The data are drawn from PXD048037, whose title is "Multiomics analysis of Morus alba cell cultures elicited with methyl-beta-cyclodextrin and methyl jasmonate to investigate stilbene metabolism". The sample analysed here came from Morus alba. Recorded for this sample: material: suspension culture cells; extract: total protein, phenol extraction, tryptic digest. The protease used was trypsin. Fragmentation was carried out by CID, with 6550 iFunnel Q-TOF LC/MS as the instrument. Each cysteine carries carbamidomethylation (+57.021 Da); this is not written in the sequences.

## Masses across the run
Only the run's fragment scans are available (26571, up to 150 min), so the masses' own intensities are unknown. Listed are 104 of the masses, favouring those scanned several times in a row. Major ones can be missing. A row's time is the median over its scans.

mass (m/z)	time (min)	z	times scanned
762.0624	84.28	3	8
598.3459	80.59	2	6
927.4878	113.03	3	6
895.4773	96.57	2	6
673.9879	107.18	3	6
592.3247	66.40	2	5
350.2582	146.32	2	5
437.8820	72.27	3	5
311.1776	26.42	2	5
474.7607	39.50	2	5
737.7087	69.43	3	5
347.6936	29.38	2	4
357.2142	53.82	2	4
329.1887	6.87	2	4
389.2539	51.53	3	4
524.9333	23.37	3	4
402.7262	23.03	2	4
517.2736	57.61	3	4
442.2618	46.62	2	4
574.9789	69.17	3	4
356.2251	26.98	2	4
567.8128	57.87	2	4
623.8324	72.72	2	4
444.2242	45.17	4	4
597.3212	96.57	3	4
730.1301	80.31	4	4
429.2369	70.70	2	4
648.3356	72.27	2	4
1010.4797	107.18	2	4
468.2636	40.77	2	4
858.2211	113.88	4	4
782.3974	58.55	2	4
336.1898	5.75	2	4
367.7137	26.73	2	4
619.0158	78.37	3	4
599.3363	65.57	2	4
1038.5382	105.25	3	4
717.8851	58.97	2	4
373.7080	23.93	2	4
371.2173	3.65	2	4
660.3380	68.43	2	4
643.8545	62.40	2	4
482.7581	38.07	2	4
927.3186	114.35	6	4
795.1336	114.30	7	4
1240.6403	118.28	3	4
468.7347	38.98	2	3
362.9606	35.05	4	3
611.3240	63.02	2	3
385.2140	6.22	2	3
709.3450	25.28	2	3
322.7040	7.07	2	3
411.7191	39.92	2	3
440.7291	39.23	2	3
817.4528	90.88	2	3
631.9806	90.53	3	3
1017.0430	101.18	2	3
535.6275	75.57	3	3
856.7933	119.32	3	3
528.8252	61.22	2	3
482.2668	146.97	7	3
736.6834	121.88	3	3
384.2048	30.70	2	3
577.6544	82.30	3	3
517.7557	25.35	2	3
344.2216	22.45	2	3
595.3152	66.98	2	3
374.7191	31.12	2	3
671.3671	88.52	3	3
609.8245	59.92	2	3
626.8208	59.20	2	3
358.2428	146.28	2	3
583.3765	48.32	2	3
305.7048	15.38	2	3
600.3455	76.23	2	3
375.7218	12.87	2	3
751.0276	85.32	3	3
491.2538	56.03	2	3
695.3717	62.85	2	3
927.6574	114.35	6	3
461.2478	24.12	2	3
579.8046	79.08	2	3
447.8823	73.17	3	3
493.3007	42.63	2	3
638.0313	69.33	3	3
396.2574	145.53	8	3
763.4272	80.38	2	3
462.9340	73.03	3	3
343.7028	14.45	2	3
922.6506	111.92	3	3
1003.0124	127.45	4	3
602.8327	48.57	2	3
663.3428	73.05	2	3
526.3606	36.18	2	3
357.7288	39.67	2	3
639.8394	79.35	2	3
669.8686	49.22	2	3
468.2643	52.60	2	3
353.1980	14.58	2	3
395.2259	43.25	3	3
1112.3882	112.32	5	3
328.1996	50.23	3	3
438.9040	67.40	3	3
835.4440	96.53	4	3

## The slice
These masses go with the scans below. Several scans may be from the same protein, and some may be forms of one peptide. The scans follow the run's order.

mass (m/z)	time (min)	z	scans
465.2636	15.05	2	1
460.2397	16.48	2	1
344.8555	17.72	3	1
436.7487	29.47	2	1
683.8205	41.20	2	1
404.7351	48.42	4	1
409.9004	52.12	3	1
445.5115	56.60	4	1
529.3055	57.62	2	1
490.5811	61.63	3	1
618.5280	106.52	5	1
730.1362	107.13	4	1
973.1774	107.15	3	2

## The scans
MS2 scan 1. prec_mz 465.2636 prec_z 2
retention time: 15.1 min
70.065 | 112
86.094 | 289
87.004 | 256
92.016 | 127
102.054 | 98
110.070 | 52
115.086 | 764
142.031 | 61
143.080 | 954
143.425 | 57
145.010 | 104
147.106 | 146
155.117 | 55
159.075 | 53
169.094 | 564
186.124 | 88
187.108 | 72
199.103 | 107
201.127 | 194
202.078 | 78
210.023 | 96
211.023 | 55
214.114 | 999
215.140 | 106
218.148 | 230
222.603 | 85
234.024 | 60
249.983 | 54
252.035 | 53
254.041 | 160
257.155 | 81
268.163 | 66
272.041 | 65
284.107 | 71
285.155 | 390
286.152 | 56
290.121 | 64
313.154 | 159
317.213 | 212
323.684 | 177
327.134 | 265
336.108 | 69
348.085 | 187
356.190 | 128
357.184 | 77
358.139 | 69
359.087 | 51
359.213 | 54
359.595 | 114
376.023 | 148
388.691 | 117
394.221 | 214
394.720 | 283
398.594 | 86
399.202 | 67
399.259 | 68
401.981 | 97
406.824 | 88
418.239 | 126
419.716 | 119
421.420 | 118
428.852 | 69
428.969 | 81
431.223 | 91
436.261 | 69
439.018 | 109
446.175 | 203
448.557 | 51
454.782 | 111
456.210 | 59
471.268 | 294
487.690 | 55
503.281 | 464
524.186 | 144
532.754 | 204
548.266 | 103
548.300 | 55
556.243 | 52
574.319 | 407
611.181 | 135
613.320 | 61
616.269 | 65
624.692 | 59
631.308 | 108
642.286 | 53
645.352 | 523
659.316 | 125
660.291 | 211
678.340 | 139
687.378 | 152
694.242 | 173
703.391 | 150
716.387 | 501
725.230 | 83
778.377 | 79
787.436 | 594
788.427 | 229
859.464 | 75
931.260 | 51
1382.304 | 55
Labelled peaks: [(218.15, "y2"), (317.21, "y3"), (503.28, "y5"), (574.32, "y6"), (645.35, "y7"), (716.39, "y8"), (787.44, "y9"), (394.22, "y9^2"), (143.08, "b2"), (214.11, "b3"), (285.16, "b4"), (356.19, "b5"), (201.13, "y2-NH3"), (115.09, "a2"), (186.12, "a3")]
Match: AAAAAAADVAK (prob. 90%)
Source protein: Peroxisomal membrane protein PEX14 (L484_015016, W9RQB1, Morus notabilis)

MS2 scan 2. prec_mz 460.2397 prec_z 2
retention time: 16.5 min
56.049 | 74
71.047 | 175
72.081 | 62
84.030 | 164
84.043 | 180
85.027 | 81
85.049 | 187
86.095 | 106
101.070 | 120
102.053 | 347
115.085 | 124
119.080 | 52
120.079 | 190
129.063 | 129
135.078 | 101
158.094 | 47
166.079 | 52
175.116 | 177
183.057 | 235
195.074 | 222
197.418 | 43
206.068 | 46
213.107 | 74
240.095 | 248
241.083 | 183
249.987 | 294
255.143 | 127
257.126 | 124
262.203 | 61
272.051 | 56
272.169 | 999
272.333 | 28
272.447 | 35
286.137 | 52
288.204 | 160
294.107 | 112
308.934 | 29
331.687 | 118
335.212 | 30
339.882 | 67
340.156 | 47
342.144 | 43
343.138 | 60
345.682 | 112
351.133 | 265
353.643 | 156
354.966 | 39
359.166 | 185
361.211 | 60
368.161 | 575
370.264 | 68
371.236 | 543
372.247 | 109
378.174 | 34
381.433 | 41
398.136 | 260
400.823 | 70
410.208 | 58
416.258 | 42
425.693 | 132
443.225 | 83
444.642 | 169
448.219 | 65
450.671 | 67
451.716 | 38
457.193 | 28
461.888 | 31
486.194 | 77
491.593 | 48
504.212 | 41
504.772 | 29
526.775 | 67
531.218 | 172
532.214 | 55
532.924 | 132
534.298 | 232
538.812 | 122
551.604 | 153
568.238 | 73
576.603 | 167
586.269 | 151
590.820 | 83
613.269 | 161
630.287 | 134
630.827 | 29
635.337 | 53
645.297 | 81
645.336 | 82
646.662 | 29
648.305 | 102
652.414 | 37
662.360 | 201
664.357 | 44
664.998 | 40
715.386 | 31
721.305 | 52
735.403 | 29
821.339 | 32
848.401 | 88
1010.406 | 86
Labelled peaks: [(175.12, "y1"), (272.17, "y2"), (371.24, "y3"), (534.30, "y4"), (662.36, "y5"), (331.69, "y5^2"), (648.31, "b5"), (158.09, "y1-NH3"), (255.14, "y2-NH3"), (645.34, "y5-NH3"), (240.10, "b2-H2O"), (241.08, "b2-NH3"), (368.16, "b3-H2O"), (531.22, "b4-H2O"), (532.21, "b4-NH3"), (630.29, "b5-H2O"), (102.05, "a1"), (451.72, "p-NH3^2"), (72.08, "imm(V)"), (84.04, "imm(E-H2O)"), (101.07, "imm(Q)")]
Match: EQQYVPR (prob. 90%)
Source protein: Glycine-rich protein (L484_021067, W9R1K2, Morus notabilis)

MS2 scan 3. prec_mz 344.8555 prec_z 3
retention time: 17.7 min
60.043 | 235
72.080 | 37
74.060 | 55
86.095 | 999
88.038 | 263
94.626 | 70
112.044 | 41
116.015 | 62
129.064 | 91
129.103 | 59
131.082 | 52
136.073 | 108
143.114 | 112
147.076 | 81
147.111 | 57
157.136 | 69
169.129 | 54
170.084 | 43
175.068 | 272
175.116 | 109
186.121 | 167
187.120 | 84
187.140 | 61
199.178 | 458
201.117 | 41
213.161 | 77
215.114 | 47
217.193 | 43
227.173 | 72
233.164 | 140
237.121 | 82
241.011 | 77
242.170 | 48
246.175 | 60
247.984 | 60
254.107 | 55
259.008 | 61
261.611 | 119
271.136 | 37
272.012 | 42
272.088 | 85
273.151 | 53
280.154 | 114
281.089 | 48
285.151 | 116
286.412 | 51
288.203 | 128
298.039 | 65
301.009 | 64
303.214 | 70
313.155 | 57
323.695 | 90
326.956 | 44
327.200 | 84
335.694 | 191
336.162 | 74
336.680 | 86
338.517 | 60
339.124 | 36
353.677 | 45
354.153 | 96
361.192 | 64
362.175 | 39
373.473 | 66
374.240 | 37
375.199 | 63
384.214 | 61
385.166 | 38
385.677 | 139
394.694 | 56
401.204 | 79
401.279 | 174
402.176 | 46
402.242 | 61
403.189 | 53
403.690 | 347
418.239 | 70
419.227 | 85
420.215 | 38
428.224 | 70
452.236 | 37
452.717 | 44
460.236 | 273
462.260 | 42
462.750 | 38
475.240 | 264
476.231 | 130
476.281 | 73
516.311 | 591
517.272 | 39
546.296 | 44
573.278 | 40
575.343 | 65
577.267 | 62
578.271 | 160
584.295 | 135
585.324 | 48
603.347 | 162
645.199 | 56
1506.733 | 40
Labelled peaks: [(147.11, "y1"), (74.06, "y1^2"), (303.21, "y2"), (418.24, "y3"), (578.27, "y4"), (403.69, "y6^2"), (460.24, "y7^2"), (227.17, "b2"), (129.10, "y1-H2O"), (394.69, "y6-H2O^2"), (199.18, "a2"), (72.08, "imm(V)"), (86.10, "imm(L/I)"), (88.04, "imm(D)")]
Match: LIVECDRK (prob. 98%)
Source protein: RNA-binding protein Luc7-like 2 (L484_005579, W9RF29, Morus notabilis)

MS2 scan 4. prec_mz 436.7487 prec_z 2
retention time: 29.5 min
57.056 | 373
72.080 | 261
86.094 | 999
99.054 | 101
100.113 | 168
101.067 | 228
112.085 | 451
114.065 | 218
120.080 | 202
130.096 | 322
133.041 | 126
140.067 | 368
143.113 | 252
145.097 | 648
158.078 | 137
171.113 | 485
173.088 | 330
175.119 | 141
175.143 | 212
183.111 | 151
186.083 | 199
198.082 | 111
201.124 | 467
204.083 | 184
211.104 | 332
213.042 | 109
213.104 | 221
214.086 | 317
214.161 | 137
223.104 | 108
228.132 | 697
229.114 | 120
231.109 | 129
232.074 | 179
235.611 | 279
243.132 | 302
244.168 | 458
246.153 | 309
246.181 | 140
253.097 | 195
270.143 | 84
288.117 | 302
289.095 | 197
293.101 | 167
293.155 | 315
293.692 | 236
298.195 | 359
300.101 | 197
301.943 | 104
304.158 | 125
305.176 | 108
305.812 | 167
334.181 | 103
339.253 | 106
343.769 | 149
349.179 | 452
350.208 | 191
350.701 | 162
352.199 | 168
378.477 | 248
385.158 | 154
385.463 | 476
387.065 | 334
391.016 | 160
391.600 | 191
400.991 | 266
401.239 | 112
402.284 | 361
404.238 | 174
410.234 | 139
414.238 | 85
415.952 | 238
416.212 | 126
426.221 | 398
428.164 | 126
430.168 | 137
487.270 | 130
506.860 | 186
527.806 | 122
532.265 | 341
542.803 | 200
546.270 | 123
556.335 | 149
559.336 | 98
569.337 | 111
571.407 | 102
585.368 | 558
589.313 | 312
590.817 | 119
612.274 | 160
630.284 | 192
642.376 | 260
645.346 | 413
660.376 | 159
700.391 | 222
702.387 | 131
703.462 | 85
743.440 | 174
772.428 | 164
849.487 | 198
Labelled peaks: [(175.12, "y1"), (246.15, "y2"), (589.31, "y5"), (702.39, "y6"), (171.11, "b2"), (305.18, "b6-H2O^2"), (86.09, "imm(L/I)")]
Match: GLLGDK[Carbamyl]AR (prob. 25%) or other (prob. 75%)
Source protein: UDP-glucose 6-dehydrogenase (L484_021004, W9R4P1, Morus notabilis), if the peptide is right

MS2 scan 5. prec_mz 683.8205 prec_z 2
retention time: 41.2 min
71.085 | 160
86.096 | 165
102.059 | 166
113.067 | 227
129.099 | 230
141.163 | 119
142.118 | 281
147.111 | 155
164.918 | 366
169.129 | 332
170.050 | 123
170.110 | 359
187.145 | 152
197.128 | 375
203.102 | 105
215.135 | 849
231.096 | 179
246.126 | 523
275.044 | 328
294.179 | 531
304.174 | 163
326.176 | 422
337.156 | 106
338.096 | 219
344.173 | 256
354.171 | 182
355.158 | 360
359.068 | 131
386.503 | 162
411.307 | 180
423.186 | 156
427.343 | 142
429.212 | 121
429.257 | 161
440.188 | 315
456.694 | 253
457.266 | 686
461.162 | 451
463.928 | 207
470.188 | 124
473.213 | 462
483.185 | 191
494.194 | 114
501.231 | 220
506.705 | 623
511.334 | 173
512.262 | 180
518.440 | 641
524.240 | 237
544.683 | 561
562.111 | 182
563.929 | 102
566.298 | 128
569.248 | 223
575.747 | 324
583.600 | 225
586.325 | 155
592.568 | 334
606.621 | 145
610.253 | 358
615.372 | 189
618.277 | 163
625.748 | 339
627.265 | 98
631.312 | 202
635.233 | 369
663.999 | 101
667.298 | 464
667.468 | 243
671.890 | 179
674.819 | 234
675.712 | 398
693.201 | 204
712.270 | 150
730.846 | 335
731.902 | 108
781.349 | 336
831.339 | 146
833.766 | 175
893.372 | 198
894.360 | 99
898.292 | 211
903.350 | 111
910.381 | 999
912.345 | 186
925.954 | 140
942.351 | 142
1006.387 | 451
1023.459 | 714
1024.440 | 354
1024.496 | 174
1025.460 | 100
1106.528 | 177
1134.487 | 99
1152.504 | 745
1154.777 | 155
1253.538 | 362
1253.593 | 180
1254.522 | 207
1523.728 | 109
Labelled peaks: [(147.11, "y1"), (294.18, "y2"), (667.30, "y5"), (781.35, "y6"), (910.38, "y7"), (1023.46, "y8"), (1152.50, "y9"), (1253.54, "y10"), (215.14, "b2"), (457.27, "b4"), (1134.49, "y9-H2O"), (618.28, "y10-H2O^2"), (197.13, "b2-H2O"), (326.18, "b3-H2O"), (187.15, "a2"), (674.82, "p-H2O^2"), (86.10, "imm(L/I)")]
Match: ITEIENEDEFK (prob. 99%)
Source protein: Peroxisomal membrane protein PEX14 (L484_015016, W9RQB1, Morus notabilis)

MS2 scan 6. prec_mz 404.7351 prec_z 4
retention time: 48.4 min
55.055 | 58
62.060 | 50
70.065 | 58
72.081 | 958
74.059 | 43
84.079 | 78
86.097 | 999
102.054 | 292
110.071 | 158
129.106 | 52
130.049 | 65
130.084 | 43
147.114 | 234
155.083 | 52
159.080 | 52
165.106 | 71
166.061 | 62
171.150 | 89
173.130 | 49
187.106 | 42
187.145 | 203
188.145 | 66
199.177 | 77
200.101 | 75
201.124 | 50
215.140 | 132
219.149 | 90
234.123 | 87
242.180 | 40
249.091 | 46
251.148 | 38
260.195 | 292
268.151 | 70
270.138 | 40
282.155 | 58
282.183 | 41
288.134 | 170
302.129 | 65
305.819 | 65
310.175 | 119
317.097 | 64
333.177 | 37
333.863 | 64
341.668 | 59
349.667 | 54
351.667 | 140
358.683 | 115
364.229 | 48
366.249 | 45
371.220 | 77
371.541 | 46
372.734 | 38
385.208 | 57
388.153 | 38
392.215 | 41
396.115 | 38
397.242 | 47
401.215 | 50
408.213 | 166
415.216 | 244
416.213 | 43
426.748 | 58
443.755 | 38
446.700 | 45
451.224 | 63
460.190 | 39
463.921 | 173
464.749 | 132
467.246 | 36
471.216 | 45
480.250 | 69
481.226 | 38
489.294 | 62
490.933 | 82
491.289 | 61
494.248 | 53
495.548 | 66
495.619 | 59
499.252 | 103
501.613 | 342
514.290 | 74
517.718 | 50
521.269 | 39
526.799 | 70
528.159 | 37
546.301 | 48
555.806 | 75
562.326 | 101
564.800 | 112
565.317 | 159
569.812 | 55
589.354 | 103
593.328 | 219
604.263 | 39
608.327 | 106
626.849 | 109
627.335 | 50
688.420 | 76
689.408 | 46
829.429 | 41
Labelled peaks: [(147.11, "y1"), (74.06, "y1^2"), (260.20, "y2"), (589.35, "y5"), (688.42, "y6"), (491.29, "y9^2"), (526.80, "y10^2"), (562.33, "y11^2"), (626.85, "y12^2"), (463.92, "y13^3"), (501.61, "y14^3"), (364.23, "b3"), (829.43, "b8"), (415.22, "b8^2"), (464.75, "b9^2"), (310.18, "b9^3"), (514.29, "b10^2"), (130.08, "y1-NH3"), (546.30, "b5-H2O"), (555.81, "b11-H2O^2"), (199.18, "a2"), (173.13, "VT-CO internal"), (200.10, "AAG internal"), (201.12, "VT internal"), (251.15, "LH internal"), (72.08, "imm(V)"), (86.10, "imm(L/I)"), (102.05, "imm(E)"), (110.07, "imm(H)")]
Match: LLHEAAGHVVTVELK (prob. 99%)
Source protein: a variant or close relative of Small nuclear ribonucleoprotein Sm D3 (L484_019213, W9R1C6, Morus notabilis)

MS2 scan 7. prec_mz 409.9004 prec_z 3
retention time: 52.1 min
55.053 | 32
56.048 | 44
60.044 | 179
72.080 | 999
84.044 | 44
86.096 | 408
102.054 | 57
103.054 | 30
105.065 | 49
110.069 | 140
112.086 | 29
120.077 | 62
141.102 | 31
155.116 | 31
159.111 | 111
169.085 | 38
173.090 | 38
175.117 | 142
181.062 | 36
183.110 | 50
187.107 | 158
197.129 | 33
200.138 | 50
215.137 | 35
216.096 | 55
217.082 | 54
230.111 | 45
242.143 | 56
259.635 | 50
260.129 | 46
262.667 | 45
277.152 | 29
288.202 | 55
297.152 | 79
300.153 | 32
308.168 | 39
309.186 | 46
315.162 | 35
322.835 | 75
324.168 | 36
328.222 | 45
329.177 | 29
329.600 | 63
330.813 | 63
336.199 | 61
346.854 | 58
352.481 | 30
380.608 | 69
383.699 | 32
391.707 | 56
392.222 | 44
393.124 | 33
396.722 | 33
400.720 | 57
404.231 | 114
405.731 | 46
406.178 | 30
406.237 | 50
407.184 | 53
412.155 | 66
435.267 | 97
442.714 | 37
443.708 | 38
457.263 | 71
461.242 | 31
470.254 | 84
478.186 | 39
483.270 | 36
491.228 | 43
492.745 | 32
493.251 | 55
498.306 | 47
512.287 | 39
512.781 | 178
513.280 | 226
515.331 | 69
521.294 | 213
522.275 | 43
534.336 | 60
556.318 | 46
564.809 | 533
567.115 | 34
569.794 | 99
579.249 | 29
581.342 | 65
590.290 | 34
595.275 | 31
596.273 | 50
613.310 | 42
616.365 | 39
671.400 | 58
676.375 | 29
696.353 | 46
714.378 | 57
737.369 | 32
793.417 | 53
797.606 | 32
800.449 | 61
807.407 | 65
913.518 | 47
Labelled peaks: [(175.12, "y1"), (288.20, "y2"), (435.27, "y3"), (534.34, "y4"), (671.40, "y5"), (336.20, "y5^2"), (800.45, "y6"), (400.72, "y6^2"), (913.52, "y7"), (457.26, "y7^2"), (521.29, "y8^2"), (564.81, "y9^2"), (187.11, "b2"), (315.16, "b3"), (793.42, "b7"), (512.29, "y8-H2O^2"), (512.78, "y8-NH3^2"), (297.15, "b3-H2O"), (159.11, "a2"), (404.23, "p-NH3^3"), (216.10, "SQ internal"), (329.18, "SQL internal"), (60.04, "imm(S)"), (72.08, "imm(V)"), (84.04, "imm(E-H2O)"), (86.10, "imm(L/I)"), (102.05, "imm(E)"), (110.07, "imm(H)"), (112.09, "imm(R-NH3)"), (513.28, "y8-NH3^2+i")]
Match: VSQLEHVFIR (prob. 99%)
Source protein: Small nuclear ribonucleoprotein Sm D3 (L484_019213, W9R1C6, Morus notabilis)

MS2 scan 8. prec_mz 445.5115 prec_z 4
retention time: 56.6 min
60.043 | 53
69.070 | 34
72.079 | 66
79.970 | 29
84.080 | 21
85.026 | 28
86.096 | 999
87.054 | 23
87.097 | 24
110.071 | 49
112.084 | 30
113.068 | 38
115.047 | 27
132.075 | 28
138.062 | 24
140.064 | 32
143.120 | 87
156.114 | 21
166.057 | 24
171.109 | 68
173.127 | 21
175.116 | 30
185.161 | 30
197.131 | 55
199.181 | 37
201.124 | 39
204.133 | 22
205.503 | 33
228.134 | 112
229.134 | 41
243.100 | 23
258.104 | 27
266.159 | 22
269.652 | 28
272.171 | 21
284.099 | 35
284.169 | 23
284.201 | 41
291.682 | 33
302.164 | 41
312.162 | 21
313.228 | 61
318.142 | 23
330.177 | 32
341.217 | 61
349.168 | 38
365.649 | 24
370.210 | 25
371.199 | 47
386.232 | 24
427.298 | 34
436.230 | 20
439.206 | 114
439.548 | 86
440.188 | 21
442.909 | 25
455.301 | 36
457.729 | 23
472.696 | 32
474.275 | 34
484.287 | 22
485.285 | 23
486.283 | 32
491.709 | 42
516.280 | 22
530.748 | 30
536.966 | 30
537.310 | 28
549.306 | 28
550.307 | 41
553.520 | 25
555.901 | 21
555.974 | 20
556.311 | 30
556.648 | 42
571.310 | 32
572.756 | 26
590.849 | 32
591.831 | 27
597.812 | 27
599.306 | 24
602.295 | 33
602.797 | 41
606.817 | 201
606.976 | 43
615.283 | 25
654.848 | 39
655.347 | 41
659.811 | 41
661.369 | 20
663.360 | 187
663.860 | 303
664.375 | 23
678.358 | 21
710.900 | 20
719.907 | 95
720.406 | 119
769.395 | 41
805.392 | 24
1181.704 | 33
Labelled peaks: [(284.17, "y2"), (371.20, "y3"), (484.29, "y4"), (571.31, "y5"), (606.82, "y11^2"), (663.36, "y12^2"), (719.91, "y13^2"), (536.97, "y15^3"), (555.97, "y16^3"), (171.11, "b2"), (228.13, "b3"), (341.22, "b4"), (266.16, "y2-H2O"), (597.81, "y11-H2O^2"), (654.85, "y12-NH3^2"), (710.90, "y13-H2O^2"), (143.12, "a2"), (60.04, "imm(S)"), (72.08, "imm(V)"), (84.08, "imm(K-NH3)"), (86.10, "imm(L/I)"), (110.07, "imm(H)"), (112.08, "imm(R-NH3)"), (556.31, "y16^3+i"), (556.65, "y16^3+2i"), (655.35, "y12-NH3^2+i"), (663.86, "y12^2+i"), (720.41, "y13^2+i")]
Match: LGGLLISRPVDSSLSHK (prob. 99%)
Source protein: Glycine-rich protein (L484_021067, W9R1K2, Morus notabilis)

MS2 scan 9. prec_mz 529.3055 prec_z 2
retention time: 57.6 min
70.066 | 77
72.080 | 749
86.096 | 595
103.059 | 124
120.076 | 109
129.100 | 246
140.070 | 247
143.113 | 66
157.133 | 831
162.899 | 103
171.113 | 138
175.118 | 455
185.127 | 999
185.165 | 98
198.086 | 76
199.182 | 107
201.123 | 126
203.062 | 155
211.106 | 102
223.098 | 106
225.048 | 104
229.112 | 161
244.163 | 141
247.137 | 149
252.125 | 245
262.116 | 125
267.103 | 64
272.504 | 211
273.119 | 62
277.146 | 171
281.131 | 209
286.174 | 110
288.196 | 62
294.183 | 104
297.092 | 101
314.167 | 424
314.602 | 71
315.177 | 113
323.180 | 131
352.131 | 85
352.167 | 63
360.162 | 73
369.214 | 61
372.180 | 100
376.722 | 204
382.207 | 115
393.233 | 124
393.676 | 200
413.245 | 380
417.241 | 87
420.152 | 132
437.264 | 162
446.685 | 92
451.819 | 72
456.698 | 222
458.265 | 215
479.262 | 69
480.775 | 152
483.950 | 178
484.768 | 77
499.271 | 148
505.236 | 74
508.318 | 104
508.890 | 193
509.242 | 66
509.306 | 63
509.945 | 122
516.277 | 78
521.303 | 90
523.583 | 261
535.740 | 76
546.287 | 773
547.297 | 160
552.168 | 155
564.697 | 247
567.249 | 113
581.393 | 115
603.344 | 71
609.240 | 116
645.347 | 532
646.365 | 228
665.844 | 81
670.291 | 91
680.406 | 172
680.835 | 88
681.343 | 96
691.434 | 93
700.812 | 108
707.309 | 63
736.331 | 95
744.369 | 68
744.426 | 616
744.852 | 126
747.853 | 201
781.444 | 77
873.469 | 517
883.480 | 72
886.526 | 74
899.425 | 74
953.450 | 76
Labelled peaks: [(175.12, "y1"), (288.20, "y2"), (417.24, "y3"), (546.29, "y4"), (645.35, "y5"), (323.18, "y5^2"), (744.43, "y6"), (873.47, "y7"), (185.13, "b2"), (314.17, "b3"), (413.25, "b4"), (883.48, "b8"), (484.77, "y8-H2O^2"), (157.13, "a2"), (286.17, "a3"), (72.08, "imm(V)"), (86.10, "imm(L/I)")]
Match: ALEVVEELR (prob. 90%)
Source protein: RNA-binding protein Luc7-like 2 (L484_005579, W9RF29, Morus notabilis)

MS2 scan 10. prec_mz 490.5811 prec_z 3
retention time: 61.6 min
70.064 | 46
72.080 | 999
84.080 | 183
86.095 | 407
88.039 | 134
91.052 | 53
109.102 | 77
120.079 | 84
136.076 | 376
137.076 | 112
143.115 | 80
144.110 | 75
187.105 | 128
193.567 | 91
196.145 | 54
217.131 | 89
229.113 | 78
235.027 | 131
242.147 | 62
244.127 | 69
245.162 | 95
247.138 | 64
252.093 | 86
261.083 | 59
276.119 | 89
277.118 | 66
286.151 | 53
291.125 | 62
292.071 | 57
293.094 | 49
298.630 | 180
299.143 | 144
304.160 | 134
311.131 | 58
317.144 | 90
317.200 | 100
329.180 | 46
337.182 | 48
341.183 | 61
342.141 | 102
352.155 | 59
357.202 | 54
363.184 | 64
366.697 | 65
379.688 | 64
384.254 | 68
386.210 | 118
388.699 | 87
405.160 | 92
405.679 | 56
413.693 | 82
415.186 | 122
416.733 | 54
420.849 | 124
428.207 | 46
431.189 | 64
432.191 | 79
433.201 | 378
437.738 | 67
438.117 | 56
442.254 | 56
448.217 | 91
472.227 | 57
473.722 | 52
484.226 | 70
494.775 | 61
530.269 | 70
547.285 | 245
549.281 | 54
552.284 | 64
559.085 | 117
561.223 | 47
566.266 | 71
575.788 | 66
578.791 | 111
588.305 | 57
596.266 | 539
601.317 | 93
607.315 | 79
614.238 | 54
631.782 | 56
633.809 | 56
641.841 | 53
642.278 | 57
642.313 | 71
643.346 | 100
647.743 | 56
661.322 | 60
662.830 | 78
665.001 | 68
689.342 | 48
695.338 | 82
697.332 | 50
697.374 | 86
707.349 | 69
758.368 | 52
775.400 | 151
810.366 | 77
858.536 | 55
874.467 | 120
Labelled peaks: [(304.16, "y2"), (433.20, "y3"), (596.27, "y4"), (695.34, "y5"), (810.37, "y6"), (405.68, "y6^2"), (277.12, "b2"), (448.22, "b3"), (547.29, "b4"), (775.40, "b6"), (874.47, "b7"), (437.74, "b7^2"), (286.15, "y2-H2O"), (415.19, "y3-H2O"), (588.31, "y9-H2O^2"), (431.19, "b3-NH3"), (530.27, "b4-NH3"), (643.35, "b5-NH3"), (758.37, "b6-NH3"), (379.69, "b6-NH3^2"), (72.08, "imm(V)"), (86.10, "imm(L/I)"), (88.04, "imm(D)"), (120.08, "imm(F)"), (136.08, "imm(Y)")]
Match: FEK[Carbamyl]VLDVYEER (prob. 75%) or [Carbamyl]-FEKVLDVYEER (prob. 10%) or other (prob. 15%)
Source protein: glutathione transferase (L484_009075, W9QWQ9, Morus notabilis)

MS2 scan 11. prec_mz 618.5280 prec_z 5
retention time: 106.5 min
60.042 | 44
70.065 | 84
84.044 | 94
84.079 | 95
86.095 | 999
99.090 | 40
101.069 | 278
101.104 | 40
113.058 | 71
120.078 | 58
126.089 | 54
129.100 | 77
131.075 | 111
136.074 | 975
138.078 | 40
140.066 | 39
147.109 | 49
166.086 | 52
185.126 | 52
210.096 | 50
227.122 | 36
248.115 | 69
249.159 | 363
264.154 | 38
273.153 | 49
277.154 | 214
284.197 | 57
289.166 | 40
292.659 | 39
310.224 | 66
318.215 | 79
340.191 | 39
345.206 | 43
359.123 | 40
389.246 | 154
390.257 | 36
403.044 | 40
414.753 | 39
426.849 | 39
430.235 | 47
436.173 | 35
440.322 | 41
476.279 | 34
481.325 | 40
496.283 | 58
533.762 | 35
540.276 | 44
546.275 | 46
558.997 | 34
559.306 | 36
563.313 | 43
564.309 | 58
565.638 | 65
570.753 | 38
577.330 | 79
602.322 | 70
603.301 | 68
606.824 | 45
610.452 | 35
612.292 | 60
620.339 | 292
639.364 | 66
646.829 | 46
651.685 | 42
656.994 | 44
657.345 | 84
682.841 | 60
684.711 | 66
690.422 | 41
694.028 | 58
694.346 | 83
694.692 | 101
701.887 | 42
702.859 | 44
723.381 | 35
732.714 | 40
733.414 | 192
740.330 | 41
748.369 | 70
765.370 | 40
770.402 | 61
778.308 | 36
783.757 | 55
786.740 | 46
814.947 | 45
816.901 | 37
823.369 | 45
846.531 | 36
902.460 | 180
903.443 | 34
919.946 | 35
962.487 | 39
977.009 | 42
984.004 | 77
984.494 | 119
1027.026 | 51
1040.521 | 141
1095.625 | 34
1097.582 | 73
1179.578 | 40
Labelled peaks: [(318.22, "y2"), (389.25, "y3"), (476.28, "y4"), (563.31, "y5"), (620.34, "y6"), (733.41, "y7"), (783.76, "y21^3"), (277.15, "b2"), (740.33, "b7"), (919.95, "b17^2"), (1040.52, "b19^2"), (694.03, "b19^3"), (748.37, "b20^3"), (129.10, "y1-H2O"), (546.28, "y5-NH3"), (273.15, "y5-H2O^2"), (602.32, "y6-H2O"), (603.30, "y6-NH3"), (414.75, "y8-H2O^2"), (496.28, "y9-H2O^2"), (823.37, "b8-H2O"), (249.16, "a2"), (185.13, "LA internal"), (284.20, "LLG internal"), (70.07, "imm(P)"), (84.04, "imm(Q-NH3)"), (84.08, "imm(K-NH3)"), (86.10, "imm(L/I)"), (120.08, "imm(F)"), (136.07, "imm(Y)")]
Match: YLGGDSFTLADLHHLPTIQYLLGSSAK[Carbamyl]K (prob. 40%) or other (prob. 60%)
Source protein: glutathione transferase (L484_009075, W9QWQ9, Morus notabilis), if the peptide is right

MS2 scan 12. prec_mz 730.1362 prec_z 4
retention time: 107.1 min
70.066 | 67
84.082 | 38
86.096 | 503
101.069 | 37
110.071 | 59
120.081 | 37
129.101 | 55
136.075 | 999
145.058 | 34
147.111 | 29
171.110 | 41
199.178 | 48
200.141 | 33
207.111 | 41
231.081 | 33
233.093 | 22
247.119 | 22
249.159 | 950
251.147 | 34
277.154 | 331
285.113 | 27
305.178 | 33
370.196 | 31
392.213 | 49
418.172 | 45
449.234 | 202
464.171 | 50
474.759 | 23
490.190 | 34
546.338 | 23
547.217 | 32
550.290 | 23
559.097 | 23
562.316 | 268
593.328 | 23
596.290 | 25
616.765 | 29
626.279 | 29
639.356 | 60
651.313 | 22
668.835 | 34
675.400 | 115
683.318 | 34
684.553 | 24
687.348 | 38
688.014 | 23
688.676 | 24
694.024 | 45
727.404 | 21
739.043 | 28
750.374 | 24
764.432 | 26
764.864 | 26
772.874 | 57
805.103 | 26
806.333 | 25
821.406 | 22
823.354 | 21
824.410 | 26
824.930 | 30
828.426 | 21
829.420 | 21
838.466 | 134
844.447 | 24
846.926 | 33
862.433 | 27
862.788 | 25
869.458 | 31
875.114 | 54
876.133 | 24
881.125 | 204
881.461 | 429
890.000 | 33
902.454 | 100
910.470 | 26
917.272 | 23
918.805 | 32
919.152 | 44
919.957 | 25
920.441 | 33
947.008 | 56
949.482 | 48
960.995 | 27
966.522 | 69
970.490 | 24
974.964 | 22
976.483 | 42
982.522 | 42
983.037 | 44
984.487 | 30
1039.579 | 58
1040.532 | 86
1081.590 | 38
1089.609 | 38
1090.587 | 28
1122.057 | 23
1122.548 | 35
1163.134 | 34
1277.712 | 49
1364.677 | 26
Labelled peaks: [(147.11, "y1"), (305.18, "y3"), (392.21, "y4"), (449.23, "y5"), (562.32, "y6"), (675.40, "y7"), (838.47, "y8"), (966.52, "y9"), (1277.71, "y12"), (639.36, "y12^2"), (764.43, "y14^2"), (593.33, "y16^3"), (947.01, "y17^2"), (982.52, "y18^2"), (1089.61, "y20^2"), (1163.13, "y21^2"), (881.13, "y25^3"), (918.81, "y26^3"), (277.15, "b2"), (919.96, "b17^2"), (976.48, "b18^2"), (1040.53, "b19^2"), (694.02, "b19^3"), (1122.06, "b20^2"), (129.10, "y1-H2O"), (200.14, "y2-H2O"), (949.48, "y9-NH3"), (474.76, "y9-H2O^2"), (823.35, "b8-H2O"), (249.16, "a2"), (251.15, "LH internal"), (70.07, "imm(P)"), (86.10, "imm(L/I)"), (110.07, "imm(H)"), (120.08, "imm(F)"), (136.08, "imm(Y)"), (881.46, "y25^3+i")]
Match: YLGGDSFTLADLHHLPTIQYLLGSSAK (prob. 99%)
Source protein: glutathione transferase (L484_009075, W9QWQ9, Morus notabilis)

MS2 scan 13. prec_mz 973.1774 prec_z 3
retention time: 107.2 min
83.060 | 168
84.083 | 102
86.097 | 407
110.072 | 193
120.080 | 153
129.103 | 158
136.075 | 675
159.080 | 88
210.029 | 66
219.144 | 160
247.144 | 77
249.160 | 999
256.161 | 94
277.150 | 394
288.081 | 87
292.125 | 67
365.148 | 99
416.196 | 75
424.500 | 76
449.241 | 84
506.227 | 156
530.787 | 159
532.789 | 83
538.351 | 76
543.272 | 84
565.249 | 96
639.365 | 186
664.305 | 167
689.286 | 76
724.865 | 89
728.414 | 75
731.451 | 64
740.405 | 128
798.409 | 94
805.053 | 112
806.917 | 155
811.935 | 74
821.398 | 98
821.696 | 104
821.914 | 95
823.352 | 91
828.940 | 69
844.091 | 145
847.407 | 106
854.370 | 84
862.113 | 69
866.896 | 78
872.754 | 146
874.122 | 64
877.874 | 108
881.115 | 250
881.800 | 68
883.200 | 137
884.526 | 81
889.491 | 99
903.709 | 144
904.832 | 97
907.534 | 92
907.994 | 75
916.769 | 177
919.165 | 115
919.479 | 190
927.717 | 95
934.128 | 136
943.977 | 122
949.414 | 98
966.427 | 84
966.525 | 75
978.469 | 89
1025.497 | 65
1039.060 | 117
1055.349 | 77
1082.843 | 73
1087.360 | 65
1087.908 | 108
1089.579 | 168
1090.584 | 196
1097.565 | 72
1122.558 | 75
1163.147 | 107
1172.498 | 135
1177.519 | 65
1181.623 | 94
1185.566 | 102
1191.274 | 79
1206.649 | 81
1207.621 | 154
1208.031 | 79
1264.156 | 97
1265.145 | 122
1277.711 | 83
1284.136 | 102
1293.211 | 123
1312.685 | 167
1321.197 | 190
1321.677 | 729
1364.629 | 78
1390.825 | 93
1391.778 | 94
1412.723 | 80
Same neutral mass as scan 12, in a different charge state and at about the same time. Recurring here: scan 12's b2, y5, y9, y12, y12^2 and y21^2.
Labelled peaks: [(449.24, "y5"), (966.53, "y9"), (1277.71, "y12"), (639.37, "y12^2"), (889.49, "y16^2"), (1039.06, "y19^2"), (1089.58, "y20^2"), (1163.15, "y21^2"), (1206.65, "y22^2"), (1264.16, "y23^2"), (862.11, "y24^3"), (1321.20, "y25^2"), (277.15, "b2"), (506.23, "b5"), (1025.50, "b10"), (129.10, "y1-H2O"), (1284.14, "y24-NH3^2"), (1312.69, "y25-NH3^2"), (823.35, "b8-H2O"), (249.16, "a2"), (86.10, "imm(L/I)"), (110.07, "imm(H)"), (120.08, "imm(F)"), (136.08, "imm(Y)")]
Match: YLGGDSFTLADLHHLPTIQYLLGSSAK (prob. 90%)
Source protein: glutathione transferase (L484_009075, W9QWQ9, Morus notabilis)

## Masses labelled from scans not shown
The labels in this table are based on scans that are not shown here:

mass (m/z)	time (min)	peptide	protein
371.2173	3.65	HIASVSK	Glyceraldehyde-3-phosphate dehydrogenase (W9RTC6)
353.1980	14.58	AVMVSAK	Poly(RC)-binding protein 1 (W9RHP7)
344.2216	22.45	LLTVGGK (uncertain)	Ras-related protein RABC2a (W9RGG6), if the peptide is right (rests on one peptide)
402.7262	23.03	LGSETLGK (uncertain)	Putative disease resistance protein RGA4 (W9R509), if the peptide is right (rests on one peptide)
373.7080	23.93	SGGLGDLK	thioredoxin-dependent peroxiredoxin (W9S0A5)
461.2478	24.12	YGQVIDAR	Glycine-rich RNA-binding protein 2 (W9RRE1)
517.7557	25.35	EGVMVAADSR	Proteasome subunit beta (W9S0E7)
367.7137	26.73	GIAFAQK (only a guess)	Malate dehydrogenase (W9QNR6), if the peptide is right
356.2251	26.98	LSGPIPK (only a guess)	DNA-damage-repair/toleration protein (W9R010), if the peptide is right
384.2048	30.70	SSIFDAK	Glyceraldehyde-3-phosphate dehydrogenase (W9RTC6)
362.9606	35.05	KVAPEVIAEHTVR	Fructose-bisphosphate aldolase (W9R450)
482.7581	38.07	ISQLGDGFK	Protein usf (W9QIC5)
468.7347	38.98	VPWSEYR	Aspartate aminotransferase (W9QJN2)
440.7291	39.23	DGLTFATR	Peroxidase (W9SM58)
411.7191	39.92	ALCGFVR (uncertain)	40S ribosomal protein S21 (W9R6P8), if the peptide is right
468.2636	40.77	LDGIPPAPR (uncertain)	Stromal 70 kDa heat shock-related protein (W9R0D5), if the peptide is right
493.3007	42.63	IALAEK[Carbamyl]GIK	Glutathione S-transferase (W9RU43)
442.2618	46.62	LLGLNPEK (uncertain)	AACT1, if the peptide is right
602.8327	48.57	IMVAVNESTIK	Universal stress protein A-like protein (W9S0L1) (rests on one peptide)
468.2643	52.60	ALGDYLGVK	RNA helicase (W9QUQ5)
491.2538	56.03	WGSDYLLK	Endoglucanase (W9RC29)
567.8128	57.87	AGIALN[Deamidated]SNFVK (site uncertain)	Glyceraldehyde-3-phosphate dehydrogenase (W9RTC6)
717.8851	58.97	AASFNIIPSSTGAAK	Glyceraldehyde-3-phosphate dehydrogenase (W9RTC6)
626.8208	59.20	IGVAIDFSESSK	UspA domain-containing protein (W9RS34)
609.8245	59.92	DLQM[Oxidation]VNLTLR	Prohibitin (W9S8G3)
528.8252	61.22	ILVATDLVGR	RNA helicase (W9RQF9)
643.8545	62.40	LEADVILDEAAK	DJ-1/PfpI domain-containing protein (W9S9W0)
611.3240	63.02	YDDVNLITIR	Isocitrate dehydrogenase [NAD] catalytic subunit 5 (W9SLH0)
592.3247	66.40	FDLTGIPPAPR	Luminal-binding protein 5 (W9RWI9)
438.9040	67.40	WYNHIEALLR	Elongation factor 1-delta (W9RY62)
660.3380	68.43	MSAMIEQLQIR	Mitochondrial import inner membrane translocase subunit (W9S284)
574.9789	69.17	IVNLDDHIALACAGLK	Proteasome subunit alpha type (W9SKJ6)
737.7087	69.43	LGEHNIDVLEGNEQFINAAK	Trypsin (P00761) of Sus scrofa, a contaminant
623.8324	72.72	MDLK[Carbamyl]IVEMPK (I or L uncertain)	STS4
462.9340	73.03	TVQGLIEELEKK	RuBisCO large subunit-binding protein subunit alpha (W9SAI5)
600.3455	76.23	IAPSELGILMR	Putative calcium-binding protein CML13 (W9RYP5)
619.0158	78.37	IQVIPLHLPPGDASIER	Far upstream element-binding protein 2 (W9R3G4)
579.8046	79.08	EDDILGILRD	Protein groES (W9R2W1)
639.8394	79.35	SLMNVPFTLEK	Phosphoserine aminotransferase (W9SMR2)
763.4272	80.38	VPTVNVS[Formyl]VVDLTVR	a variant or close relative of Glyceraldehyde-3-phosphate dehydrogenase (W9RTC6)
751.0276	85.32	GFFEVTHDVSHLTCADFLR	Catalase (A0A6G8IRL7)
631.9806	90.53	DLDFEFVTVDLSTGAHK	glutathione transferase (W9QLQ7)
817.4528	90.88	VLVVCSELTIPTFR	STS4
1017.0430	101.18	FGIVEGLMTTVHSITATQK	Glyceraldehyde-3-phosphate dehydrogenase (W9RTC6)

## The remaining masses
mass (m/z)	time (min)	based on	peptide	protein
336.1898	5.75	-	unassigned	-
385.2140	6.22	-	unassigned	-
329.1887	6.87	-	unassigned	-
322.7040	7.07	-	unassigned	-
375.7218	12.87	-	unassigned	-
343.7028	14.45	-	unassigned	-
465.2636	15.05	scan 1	AAAAAAADVAK	Peroxisomal membrane protein PEX14 (W9RQB1)
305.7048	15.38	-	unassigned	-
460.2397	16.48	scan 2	EQQYVPR	Glycine-rich protein (W9R1K2)
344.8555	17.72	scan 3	LIVECDRK	RNA-binding protein Luc7-like 2 (W9RF29)
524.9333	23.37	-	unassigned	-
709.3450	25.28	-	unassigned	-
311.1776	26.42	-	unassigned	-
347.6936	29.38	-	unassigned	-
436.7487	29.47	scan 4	GLLGDK[Carbamyl]AR (only a guess)	UDP-glucose 6-dehydrogenase (W9R4P1), if the peptide is right
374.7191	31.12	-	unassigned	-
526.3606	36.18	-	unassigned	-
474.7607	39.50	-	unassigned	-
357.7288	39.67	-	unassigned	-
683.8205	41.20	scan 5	ITEIENEDEFK	Peroxisomal membrane protein PEX14 (W9RQB1)
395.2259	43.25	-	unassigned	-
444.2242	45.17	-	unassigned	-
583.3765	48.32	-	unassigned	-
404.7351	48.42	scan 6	LLHEAAGHVVTVELK	a variant or close relative of Small nuclear ribonucleoprotein Sm D3 (W9R1C6)
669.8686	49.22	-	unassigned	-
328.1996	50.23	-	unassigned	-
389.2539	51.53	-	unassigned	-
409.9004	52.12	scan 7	VSQLEHVFIR	Small nuclear ribonucleoprotein Sm D3 (W9R1C6)
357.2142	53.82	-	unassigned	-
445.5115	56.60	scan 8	LGGLLISRPVDSSLSHK	Glycine-rich protein (W9R1K2)
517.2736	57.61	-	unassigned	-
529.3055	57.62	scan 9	ALEVVEELR	RNA-binding protein Luc7-like 2 (W9RF29)
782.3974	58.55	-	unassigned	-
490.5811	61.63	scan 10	FEK[Carbamyl]VLDVYEER (site uncertain)	glutathione transferase (W9QWQ9)
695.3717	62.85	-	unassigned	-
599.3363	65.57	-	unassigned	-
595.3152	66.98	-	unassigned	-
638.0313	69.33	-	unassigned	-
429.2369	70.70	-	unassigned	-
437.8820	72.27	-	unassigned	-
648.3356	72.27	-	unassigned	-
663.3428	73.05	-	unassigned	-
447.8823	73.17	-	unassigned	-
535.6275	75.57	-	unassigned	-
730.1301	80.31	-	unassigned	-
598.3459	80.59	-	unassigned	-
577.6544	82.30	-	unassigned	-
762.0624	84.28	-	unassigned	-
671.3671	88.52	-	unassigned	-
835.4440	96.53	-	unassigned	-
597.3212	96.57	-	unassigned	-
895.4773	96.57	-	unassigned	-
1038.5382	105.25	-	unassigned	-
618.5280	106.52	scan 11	YLGGDSFTLADLHHLPTIQYLLGSSAK[Carbamyl]K (only a guess)	glutathione transferase (W9QWQ9), if the peptide is right
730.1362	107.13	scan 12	YLGGDSFTLADLHHLPTIQYLLGSSAK	glutathione transferase (W9QWQ9)
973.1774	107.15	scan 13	YLGGDSFTLADLHHLPTIQYLLGSSAK	glutathione transferase (W9QWQ9)
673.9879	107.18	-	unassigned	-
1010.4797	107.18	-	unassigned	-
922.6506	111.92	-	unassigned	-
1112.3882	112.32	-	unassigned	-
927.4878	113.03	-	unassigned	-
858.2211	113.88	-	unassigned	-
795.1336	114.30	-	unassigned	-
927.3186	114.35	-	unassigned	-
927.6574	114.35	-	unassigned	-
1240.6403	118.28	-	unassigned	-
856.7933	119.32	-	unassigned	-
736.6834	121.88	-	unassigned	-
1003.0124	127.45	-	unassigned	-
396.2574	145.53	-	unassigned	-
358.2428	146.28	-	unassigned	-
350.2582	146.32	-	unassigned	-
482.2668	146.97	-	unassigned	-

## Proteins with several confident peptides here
- Scans 1 and 5: 2 peptides of Peroxisomal membrane protein PEX14 (L484_015016, W9RQB1, Morus notabilis). These scans cover residues 223-233 and 433-443 of its 541 residues.
- Scans 2 and 8: 2 peptides of Glycine-rich protein (L484_021067, W9R1K2, Morus notabilis). These scans cover residues 176-192 and 361-367 of its 458 residues.
- Scans 3 and 9: 2 peptides of RNA-binding protein Luc7-like 2 (L484_005579, W9RF29, Morus notabilis). These scans cover residues 104-111 and 170-178 of its 473 residues.
- Scans 6 and 7: 2 peptides of Small nuclear ribonucleoprotein Sm D3 (L484_019213, W9R1C6, Morus notabilis) or of its close relatives.
- Scans 10, 12 and 13: 2 peptides of glutathione transferase (L484_009075, W9QWQ9, Morus notabilis). These scans cover residues 142-152 and 158-184 of its 223 residues. Scan 11 may belong here too.